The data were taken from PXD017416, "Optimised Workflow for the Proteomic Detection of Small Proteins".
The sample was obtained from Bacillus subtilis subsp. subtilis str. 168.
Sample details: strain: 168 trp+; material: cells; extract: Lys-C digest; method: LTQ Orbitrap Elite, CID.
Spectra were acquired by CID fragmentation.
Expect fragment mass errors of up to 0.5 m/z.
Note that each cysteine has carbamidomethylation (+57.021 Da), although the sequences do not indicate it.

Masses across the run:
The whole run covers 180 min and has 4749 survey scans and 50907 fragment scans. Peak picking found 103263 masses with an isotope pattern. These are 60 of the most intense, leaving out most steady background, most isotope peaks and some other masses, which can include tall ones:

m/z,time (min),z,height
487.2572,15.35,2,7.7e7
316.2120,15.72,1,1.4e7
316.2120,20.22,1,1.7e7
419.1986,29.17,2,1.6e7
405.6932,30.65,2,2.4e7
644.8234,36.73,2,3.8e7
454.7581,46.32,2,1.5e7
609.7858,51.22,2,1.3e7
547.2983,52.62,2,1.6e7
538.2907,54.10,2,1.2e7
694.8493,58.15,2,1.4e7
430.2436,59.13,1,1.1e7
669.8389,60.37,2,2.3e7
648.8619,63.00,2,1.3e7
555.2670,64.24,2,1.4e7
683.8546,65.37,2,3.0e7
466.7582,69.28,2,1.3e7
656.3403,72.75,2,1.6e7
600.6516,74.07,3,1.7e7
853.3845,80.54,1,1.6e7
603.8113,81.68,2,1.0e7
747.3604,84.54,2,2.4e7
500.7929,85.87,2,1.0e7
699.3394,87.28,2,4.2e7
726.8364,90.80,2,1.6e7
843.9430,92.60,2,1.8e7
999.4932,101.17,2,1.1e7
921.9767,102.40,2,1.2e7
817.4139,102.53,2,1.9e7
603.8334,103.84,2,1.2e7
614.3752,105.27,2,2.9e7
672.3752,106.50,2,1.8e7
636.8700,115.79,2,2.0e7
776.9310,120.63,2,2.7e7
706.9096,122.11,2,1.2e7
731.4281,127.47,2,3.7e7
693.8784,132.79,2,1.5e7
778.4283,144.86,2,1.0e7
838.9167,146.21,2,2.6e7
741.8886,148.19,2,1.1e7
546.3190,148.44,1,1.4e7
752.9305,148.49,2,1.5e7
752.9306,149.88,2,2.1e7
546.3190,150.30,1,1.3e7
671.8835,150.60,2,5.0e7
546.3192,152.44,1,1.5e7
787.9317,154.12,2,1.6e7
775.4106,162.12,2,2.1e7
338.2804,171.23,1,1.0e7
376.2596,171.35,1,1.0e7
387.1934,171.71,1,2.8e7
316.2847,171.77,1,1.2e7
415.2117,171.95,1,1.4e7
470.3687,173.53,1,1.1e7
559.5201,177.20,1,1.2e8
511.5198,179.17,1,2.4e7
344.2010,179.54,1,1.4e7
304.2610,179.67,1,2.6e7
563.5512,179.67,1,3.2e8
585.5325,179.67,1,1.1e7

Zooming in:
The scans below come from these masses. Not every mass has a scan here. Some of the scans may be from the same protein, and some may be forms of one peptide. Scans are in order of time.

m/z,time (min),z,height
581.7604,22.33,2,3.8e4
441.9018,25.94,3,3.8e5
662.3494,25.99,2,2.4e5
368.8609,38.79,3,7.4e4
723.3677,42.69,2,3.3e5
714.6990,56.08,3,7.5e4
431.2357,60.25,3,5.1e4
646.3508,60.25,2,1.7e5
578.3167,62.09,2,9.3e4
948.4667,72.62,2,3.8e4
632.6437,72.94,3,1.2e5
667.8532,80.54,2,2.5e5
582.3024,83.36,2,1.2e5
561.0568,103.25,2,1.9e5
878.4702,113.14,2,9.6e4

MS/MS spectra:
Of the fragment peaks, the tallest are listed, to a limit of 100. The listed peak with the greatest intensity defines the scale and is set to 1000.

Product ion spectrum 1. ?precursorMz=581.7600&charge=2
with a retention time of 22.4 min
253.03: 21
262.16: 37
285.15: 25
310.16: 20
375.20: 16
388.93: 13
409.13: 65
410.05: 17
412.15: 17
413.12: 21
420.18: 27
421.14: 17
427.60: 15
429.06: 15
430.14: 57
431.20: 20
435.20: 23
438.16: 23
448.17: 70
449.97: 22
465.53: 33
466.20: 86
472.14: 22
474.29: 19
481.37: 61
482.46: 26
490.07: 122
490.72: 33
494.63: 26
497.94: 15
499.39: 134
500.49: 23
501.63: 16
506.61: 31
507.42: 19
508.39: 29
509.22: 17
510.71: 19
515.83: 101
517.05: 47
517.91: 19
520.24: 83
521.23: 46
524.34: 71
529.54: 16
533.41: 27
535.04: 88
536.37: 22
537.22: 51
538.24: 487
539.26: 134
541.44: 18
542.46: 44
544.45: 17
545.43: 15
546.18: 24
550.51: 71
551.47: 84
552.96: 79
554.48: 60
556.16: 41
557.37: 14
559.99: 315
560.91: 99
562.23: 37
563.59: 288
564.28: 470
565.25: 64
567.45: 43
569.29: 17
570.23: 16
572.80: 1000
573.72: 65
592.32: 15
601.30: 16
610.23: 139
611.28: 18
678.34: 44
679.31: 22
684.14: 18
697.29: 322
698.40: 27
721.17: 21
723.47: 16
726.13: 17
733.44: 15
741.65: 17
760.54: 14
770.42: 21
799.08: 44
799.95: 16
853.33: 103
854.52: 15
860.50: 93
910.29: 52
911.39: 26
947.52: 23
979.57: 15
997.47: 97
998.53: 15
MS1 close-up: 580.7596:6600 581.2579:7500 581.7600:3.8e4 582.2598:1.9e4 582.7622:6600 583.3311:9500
First choice: GGTSYSGSRGSF
Certainty: 99%
Protein: UPF0603 protein YdjH (ydjH, O35004)
Assignments: 253.03 y2, 285.15 b4-H2O, 310.16 y3, 438.16 a5, 466.20 b5 or y4, 499.39 b11 2+, 515.83 y10-H2O 2+, 572.80 precursor-H2O 2+, 610.23 y6 or b7, 697.29 y7, 698.40 y7 isotope, 853.33 b9, 854.52 b9 isotope, 860.50 y8, 910.29 b10, 911.39 b10 isotope, 997.47 b11, 998.53 b11 isotope

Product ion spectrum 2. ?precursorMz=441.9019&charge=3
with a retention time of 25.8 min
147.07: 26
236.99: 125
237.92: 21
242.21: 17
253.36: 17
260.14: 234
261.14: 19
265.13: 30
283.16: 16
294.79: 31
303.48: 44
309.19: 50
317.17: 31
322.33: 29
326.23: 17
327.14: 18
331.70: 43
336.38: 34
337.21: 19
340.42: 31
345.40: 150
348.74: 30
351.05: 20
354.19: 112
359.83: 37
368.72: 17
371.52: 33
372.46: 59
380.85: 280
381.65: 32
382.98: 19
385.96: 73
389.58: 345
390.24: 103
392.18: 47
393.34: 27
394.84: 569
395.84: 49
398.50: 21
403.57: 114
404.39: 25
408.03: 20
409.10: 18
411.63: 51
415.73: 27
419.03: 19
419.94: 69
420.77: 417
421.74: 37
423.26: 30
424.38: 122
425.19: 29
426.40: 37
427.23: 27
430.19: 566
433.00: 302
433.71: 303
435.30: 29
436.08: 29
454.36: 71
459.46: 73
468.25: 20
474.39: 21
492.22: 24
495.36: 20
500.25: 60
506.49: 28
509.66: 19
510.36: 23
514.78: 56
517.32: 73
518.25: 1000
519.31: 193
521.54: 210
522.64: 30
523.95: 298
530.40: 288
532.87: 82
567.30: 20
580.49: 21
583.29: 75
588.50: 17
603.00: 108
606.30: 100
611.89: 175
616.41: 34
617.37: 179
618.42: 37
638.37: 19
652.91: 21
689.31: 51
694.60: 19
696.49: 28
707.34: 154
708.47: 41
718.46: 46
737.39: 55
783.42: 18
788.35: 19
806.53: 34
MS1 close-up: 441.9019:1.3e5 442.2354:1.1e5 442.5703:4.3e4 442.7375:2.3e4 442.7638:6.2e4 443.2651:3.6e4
First choice: TYRANTVEELK
Certainty: 99%
Protein: 3D-(3,5/4)-trihydroxycyclohexane-1,2-dione hydrolase (iolD, P42415)
Assignments: 147.07 y1, 260.14 y2, 265.13 b2, 309.19 y5 2+, 345.40 b6-H2O 2+, 354.19 b6 2+ or y9 3+, 394.84 b7-H2O 2+, 403.57 b7 2+, 468.25 b8 2+, 492.22 b4, 500.25 y4-H2O, 518.25 y4, 519.31 y4 isotope, 523.95 b9-H2O 2+, 530.40 y9 2+, 532.87 b9 2+, 603.00 y10-H2O 2+, 606.30 b5, 611.89 y10 2+, 617.37 y5, 618.42 y5 isotope, 707.34 b6, 708.47 b6 isotope, 718.46 y6

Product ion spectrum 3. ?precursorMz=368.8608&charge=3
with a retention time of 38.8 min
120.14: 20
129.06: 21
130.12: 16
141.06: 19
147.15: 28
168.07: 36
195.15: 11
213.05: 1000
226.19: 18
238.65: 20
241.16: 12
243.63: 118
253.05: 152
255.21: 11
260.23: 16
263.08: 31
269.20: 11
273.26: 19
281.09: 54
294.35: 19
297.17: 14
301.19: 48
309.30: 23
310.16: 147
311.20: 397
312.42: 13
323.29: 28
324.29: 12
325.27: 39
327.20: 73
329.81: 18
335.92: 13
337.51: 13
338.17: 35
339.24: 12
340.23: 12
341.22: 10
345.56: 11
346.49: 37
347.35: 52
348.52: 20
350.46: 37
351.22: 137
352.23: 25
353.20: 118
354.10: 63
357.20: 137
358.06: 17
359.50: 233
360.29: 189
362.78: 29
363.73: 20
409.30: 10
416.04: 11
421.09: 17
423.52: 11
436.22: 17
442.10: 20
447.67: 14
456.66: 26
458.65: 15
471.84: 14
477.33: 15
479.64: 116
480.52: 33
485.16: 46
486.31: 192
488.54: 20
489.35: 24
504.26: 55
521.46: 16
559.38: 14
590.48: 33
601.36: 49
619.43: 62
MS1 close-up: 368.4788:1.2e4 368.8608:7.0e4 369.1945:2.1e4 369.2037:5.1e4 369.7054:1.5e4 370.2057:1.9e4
First choice: REAFDPEIK
Certainty: 99%
Protein: 3D-(3,5/4)-trihydroxycyclohexane-1,2-dione hydrolase (iolD, P42415)
Assignments: 147.15 y1, 243.63 y4 2+ or b4-H2O 2+, 253.05 b4 2+, 310.16 b5 2+, 357.20 b3, 358.06 b3 isotope, 479.64 b8 2+, 486.31 y4, 504.26 b4, 601.36 y5, 619.43 b5

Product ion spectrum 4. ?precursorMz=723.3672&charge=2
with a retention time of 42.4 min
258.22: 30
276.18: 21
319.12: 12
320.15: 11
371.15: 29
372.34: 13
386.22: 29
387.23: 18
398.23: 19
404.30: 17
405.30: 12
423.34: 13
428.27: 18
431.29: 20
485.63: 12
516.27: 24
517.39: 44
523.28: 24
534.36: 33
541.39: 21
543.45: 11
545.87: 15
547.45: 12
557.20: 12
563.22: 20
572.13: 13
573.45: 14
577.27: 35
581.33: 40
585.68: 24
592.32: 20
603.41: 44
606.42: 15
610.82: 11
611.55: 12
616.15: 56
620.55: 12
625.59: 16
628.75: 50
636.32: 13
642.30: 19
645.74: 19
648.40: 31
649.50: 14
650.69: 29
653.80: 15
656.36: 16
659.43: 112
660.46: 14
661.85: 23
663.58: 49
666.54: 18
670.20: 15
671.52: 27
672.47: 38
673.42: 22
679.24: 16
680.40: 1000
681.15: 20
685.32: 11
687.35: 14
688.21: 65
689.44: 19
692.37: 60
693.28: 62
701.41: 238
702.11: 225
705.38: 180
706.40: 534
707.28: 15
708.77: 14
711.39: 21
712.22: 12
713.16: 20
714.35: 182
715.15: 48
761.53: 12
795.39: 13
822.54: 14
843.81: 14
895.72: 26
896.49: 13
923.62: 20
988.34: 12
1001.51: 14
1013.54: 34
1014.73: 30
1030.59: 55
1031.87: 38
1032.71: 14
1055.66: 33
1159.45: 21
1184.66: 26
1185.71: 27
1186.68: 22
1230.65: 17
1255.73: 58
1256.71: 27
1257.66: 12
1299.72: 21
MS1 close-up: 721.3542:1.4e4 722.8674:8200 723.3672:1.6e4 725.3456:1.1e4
First choice: no peptide assigned

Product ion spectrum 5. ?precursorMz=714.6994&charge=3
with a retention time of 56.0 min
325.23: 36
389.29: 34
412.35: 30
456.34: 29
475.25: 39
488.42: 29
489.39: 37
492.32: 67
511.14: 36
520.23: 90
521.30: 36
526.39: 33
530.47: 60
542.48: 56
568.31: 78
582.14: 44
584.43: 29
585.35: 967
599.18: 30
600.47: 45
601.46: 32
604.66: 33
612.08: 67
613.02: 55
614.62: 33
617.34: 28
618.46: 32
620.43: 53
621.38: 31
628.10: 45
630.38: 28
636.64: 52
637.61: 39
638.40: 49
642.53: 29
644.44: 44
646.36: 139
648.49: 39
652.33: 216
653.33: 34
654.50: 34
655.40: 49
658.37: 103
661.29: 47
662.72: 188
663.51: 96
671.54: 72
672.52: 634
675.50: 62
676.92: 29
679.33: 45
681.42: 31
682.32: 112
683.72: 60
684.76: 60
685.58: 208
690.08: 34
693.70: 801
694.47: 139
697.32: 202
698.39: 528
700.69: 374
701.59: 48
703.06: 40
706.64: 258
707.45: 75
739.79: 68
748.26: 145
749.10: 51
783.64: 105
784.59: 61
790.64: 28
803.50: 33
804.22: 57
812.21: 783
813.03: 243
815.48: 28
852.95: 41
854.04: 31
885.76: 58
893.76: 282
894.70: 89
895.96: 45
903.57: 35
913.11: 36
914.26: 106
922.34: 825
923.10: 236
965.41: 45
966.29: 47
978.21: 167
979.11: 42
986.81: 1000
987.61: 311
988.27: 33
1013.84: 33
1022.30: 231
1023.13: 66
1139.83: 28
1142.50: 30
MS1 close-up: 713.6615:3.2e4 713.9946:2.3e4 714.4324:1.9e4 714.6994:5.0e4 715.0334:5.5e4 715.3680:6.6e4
First choice: VAEGYGAK[Carbamyl]TYRANTVEELK
Certainty: 80%
Protein: 3D-(3,5/4)-trihydroxycyclohexane-1,2-dione hydrolase (iolD, P42415), if the peptide is right
Assignments: 389.29 y3, 520.23 b5, 521.30 b5 isotope, 585.35 b16 3+, 617.34 y5, 658.37 y17 3+, 662.72 y11 2+, 748.26 y12 2+, 783.64 y13 2+, 812.21 y14 2+, 893.76 y15 2+, 903.57 y8, 922.34 y16 2+, 986.81 y17 2+, 1022.30 y18 2+

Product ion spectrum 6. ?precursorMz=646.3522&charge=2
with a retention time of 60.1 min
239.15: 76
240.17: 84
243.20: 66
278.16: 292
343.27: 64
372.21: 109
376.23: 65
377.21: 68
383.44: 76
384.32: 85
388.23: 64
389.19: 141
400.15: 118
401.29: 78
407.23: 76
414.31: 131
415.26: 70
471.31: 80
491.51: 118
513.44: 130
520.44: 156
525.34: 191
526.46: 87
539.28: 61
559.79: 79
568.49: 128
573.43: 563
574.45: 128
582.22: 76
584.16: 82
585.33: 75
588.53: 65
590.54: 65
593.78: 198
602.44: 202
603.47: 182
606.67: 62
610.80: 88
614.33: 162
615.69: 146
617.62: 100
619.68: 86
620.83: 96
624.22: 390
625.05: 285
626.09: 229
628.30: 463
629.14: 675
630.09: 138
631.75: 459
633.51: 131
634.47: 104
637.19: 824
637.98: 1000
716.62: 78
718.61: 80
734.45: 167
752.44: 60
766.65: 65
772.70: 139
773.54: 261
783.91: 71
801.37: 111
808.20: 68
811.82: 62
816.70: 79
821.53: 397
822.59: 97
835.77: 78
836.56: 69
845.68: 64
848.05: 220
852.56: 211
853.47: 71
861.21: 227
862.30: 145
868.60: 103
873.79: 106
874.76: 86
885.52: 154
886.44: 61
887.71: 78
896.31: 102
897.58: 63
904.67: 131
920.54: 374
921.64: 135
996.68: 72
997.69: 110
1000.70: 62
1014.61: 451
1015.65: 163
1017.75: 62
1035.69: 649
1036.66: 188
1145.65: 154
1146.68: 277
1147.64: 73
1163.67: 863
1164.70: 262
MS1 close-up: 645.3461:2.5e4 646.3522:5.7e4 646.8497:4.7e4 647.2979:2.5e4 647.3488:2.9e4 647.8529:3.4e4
First choice: KQDVSTLIEMK
Certainty: 99%
Protein: 3D-(3,5/4)-trihydroxycyclohexane-1,2-dione hydrolase (iolD, P42415)
Assignments: 239.15 b2-H2O, 240.17 b2-NH3, 278.16 y2, 372.21 b3, 407.23 y3, 471.31 b4, 520.44 y4, 573.43 b10 2+ or y10-H2O 2+, 633.51 y5, 637.19 precursor-H2O 2+, 734.45 y6, 821.53 y7, 822.59 y7 isotope, 868.60 b8-NH3, 885.52 b8, 886.44 b8 isotope, 920.54 y8, 921.64 y8 isotope, 996.68 b9-H2O, 1014.61 b9, 1015.65 b9 isotope, 1035.69 y9, 1036.66 y9 isotope, 1145.65 b10, 1146.68 y10-NH3, 1147.64 y10-NH3 isotope, 1163.67 y10, 1164.70 y10 isotope

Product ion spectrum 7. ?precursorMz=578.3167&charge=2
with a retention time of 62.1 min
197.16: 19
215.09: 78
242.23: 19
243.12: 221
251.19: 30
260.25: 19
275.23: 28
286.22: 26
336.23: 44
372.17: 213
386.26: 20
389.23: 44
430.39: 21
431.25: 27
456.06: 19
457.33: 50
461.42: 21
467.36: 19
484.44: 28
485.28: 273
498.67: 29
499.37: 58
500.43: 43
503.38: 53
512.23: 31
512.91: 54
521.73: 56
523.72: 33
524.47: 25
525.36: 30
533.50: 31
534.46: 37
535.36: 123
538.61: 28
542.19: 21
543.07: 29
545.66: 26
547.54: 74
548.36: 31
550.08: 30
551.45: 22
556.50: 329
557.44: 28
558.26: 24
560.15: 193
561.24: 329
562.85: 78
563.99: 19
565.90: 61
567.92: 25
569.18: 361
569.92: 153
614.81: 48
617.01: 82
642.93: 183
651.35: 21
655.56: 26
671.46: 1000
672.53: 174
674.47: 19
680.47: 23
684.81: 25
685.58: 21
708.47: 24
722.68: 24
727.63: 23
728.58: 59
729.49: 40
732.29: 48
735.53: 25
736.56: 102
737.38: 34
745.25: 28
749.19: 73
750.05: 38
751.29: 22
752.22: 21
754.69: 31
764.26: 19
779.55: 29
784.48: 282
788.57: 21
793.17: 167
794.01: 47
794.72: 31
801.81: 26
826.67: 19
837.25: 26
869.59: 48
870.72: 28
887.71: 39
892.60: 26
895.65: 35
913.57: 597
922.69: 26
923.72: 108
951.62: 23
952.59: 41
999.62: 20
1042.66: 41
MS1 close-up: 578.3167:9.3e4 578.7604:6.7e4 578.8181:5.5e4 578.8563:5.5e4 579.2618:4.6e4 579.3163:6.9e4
First choice: IEELPEQLGK
Certainty: 99%
Protein: Assimilatory nitrite reductase [NAD(P)H] small subunit (nasE, P42436)
Assignments: 215.09 a2, 243.12 b2, 372.17 b3, 467.36 b4-H2O, 485.28 b4, 569.18 precursor-H2O 2+, 671.46 y6, 672.53 y6 isotope, 784.48 y7, 913.57 y8, 952.59 b8

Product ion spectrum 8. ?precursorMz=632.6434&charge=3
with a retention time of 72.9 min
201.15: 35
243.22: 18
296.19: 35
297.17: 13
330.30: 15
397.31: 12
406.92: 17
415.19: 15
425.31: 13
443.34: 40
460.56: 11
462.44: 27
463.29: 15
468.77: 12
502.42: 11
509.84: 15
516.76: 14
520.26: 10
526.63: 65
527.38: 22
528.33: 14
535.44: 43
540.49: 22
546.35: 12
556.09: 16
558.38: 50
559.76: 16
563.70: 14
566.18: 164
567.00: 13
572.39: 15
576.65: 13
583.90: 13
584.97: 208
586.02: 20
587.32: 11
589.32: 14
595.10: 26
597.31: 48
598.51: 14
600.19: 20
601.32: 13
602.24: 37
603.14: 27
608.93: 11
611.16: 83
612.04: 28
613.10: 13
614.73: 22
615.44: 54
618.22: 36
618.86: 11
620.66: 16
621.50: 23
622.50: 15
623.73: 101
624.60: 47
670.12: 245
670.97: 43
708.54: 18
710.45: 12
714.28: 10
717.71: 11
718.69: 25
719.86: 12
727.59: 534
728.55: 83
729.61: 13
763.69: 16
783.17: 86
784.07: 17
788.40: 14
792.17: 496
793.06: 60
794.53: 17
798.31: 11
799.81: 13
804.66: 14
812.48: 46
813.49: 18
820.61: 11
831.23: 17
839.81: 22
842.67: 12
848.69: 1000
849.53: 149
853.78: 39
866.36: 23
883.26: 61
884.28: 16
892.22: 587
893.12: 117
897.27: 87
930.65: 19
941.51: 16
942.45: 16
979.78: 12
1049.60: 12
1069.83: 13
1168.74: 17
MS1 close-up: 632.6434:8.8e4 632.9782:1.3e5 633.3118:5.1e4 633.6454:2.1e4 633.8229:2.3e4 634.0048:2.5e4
First choice: ISLEDGIVQEPDHGCVK
Certainty: 99%
Protein: Assimilatory nitrite reductase [NAD(P)H] small subunit (nasE, P42436)
Assignments: 201.15 b2, 296.19 b3-H2O, 443.34 b4, 462.44 y8-H2O 2+, 535.44 y9 2+, 558.38 b5, 566.18 y15 3+, 584.97 y10 2+, 597.31 b6-H2O, 598.51 b6-H2O isotope, 615.44 b6, 670.12 y12 2+, 727.59 y13 2+, 783.17 y14-H2O 2+, 792.17 y14 2+, 812.48 y7, 813.49 y7 isotope, 848.69 y15 2+, 892.22 y16 2+

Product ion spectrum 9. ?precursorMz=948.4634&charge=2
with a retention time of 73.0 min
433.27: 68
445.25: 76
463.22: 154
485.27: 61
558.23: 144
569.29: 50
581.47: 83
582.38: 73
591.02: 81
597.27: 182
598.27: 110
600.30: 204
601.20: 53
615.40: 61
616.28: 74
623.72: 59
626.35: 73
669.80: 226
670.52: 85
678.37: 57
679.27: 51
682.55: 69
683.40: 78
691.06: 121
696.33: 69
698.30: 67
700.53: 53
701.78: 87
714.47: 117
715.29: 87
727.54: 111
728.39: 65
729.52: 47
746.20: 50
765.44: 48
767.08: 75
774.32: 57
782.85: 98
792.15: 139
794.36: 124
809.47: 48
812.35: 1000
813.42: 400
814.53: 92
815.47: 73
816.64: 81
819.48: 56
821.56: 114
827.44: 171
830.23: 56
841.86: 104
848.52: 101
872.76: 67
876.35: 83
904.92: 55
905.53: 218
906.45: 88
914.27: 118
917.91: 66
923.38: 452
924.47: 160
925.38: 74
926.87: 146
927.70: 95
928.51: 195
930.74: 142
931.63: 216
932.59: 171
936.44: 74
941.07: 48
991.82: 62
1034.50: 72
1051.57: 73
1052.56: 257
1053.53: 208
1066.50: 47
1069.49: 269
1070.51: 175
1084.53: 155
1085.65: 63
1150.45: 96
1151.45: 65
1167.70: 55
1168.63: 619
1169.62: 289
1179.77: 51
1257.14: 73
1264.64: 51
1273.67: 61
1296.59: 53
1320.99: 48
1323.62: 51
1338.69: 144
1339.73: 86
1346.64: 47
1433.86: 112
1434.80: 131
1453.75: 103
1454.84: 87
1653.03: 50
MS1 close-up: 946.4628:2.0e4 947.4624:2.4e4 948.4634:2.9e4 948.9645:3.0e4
The same neutral mass as scan 8, in a different charge state and at about the same time. The peaks in common include that scan's b5, b6, y7, y12 2+, y13 2+, y14 2+ and y15 2+.
First choice: ISLEDGIVQEPDHGCVK
Certainty: 99%
Protein: Assimilatory nitrite reductase [NAD(P)H] small subunit (nasE, P42436)
Assignments: 445.25 y4-H2O, 463.22 y4, 558.23 b5, 597.27 b6-H2O, 600.30 y5, 601.20 y5 isotope, 615.40 b6, 669.80 y12 2+, 698.30 y6-NH3, 715.29 y6, 727.54 y13 2+, 728.39 b7, 792.15 y14 2+, 794.36 y7-H2O, 809.47 b8-H2O, 812.35 y7, 813.42 y7 isotope, 827.44 b8, 848.52 y15 2+, 923.38 y8-H2O, 924.47 y8-H2O isotope, 1066.50 b10-H2O, 1069.49 y9, 1070.51 y9 isotope, 1084.53 b10, 1085.65 b10 isotope, 1168.63 y10, 1169.62 y10 isotope, 1264.64 y11-NH3, 1296.59 b12, 1338.69 y12, 1339.73 y12 isotope, 1453.75 y13, 1454.84 y13 isotope

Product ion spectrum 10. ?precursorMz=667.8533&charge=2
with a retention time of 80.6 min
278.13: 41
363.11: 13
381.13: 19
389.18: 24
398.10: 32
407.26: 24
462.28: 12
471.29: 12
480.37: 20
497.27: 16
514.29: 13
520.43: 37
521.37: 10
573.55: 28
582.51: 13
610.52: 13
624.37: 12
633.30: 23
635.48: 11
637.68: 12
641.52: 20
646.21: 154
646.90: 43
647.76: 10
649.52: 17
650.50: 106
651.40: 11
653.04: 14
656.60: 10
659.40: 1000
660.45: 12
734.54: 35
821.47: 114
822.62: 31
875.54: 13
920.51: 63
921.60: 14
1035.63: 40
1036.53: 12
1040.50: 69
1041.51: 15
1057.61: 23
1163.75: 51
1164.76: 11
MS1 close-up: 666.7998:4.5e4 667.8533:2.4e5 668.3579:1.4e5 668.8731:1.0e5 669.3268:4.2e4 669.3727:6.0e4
Against scan 6, this peptide measures about 43.00 Da heavier. Recurring here: scan 6's y3, y4, y5, y6, y7, y8, y9 and y10. Shifted by that mass: that scan's b9 to 1057.61.
First choice: [Carbamyl]-KQDVSTLIEMK
Certainty: 85%
Protein: 3D-(3,5/4)-trihydroxycyclohexane-1,2-dione hydrolase (iolD, P42415)
Assignments: 278.13 y2, 389.18 y3-H2O, 398.10 b3-NH3, 407.26 y3, 520.43 y4, 521.37 y4 isotope, 633.30 y5, 734.54 y6, 821.47 y7, 822.62 y7 isotope, 920.51 y8, 921.60 y8 isotope, 1035.63 y9, 1036.53 y9 isotope, 1040.50 b9-NH3, 1041.51 b9-NH3 isotope, 1057.61 b9, 1163.75 y10, 1164.76 y10 isotope

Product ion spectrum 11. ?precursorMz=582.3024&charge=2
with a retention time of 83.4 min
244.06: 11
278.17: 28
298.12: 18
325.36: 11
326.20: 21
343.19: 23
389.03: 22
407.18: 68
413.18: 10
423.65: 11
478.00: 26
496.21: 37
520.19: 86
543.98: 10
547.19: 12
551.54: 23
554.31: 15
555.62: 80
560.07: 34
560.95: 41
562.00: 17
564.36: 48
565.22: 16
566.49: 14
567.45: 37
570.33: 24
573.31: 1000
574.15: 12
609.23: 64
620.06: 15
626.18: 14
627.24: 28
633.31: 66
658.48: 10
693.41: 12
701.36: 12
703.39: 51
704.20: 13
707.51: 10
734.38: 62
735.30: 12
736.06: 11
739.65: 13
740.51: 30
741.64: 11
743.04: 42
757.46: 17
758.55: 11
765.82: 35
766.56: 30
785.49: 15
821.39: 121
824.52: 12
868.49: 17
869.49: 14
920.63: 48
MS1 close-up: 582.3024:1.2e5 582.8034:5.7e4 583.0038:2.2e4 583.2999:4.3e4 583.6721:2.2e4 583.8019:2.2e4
Against scan 6, the neutral mass is about 128.10 Da lighter. Shared peaks include that scan's y2, y3, y4, y5, y6, y7 and y8. Shifted by that mass: scan 6's b4 to 343.19 (b3 here).
First choice: QDVSTLIEMK
Certainty: 99%
Protein: 3D-(3,5/4)-trihydroxycyclohexane-1,2-dione hydrolase (iolD, P42415)
Assignments: 278.17 y2, 326.20 b3-NH3, 343.19 b3, 407.18 y3, 520.19 y4, 573.31 precursor-H2O 2+, 627.24 b6-NH3, 633.31 y5, 734.38 y6, 735.30 y6 isotope, 821.39 y7, 920.63 y8

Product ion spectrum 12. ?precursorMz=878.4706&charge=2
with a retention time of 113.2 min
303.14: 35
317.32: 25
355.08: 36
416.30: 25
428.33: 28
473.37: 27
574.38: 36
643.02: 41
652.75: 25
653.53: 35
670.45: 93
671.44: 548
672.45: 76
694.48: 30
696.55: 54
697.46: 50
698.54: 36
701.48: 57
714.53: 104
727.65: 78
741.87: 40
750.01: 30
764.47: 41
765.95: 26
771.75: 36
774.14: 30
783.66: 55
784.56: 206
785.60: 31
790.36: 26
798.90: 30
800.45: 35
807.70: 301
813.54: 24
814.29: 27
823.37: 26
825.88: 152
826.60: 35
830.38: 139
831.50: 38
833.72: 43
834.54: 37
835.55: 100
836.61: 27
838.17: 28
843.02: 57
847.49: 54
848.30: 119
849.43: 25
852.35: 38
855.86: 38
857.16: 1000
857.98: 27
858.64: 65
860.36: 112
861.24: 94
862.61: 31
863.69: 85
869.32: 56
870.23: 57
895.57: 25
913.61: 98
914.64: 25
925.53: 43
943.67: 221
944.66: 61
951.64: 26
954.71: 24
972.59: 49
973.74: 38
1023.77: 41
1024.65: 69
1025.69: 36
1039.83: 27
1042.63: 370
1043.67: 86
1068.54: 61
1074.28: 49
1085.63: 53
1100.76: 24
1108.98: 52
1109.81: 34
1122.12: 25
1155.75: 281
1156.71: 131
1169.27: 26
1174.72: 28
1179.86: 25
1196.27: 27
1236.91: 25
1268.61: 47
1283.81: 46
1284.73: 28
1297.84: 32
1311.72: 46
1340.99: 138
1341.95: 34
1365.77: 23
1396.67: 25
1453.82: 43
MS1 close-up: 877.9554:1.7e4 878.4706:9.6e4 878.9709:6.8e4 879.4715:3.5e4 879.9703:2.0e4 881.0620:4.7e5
Relative to scan 7, this peptide measures about 600.31 Da heavier. Shared peaks include that scan's y6, y7 and y8. Shifted by that mass: scan 7's b3 to 972.59 (b8 here), b4 to 1085.63 (b9 here).
First choice: [Carbamyl]-VCIGKIEELPEQLGK
Certainty: 85%
Protein: Assimilatory nitrite reductase [NAD(P)H] small subunit (nasE, P42436)
Assignments: 303.14 b2, 317.32 y3, 416.30 b3, 428.33 y4-NH3, 473.37 b4, 574.38 y5, 653.53 y6-H2O, 671.44 y6, 672.45 y6 isotope, 696.55 b6-H2O, 714.53 b6, 784.56 y7, 785.60 y7 isotope, 807.70 y14 2+, 826.60 b7-NH3, 895.57 y8-H2O, 913.61 y8, 914.64 y8 isotope, 972.59 b8, 973.74 b8 isotope, 1024.65 y9-H2O, 1042.63 y9, 1043.67 y9 isotope, 1068.54 b9-NH3, 1085.63 b9, 1155.75 y10, 1156.71 y10 isotope, 1311.72 b11, 1340.99 y12, 1341.95 y12 isotope

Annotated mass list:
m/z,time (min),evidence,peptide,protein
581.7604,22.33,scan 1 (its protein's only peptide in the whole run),GGTSYSGSRGSF,ydjH (rests on one peptide)
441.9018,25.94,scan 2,TYRANTVEELK,iolD
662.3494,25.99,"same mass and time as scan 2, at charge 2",TYRANTVEELK,iolD
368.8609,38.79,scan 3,REAFDPEIK,iolD
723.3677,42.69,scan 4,no label,-
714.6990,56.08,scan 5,VAEGYGAK[Carbamyl]TYRANTVEELK (uncertain),"iolD, if the peptide is right"
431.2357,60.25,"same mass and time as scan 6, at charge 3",KQDVSTLIEMK,iolD
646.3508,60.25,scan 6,KQDVSTLIEMK,iolD
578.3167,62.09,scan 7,IEELPEQLGK,nasE
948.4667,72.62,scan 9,ISLEDGIVQEPDHGCVK,nasE
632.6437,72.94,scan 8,ISLEDGIVQEPDHGCVK,nasE
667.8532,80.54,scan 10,[Carbamyl]-KQDVSTLIEMK,iolD
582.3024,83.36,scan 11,QDVSTLIEMK,iolD
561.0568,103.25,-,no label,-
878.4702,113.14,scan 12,[Carbamyl]-VCIGKIEELPEQLGK,nasE

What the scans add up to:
- Scans 2, 3, 6, 10 and 11: 4 peptides of 3D-(3,5/4)-trihydroxycyclohexane-1,2-dione hydrolase (iolD, P42415). These scans cover residues 390-398, 565-575 and 583-593 of its 637 residues. Scan 5 may belong here too.
- Scans 7, 8, 9 and 12: 3 peptides of Assimilatory nitrite reductase [NAD(P)H] small subunit (nasE, P42436). These scans cover residues 9-23 and 75-91 of its 106 residues.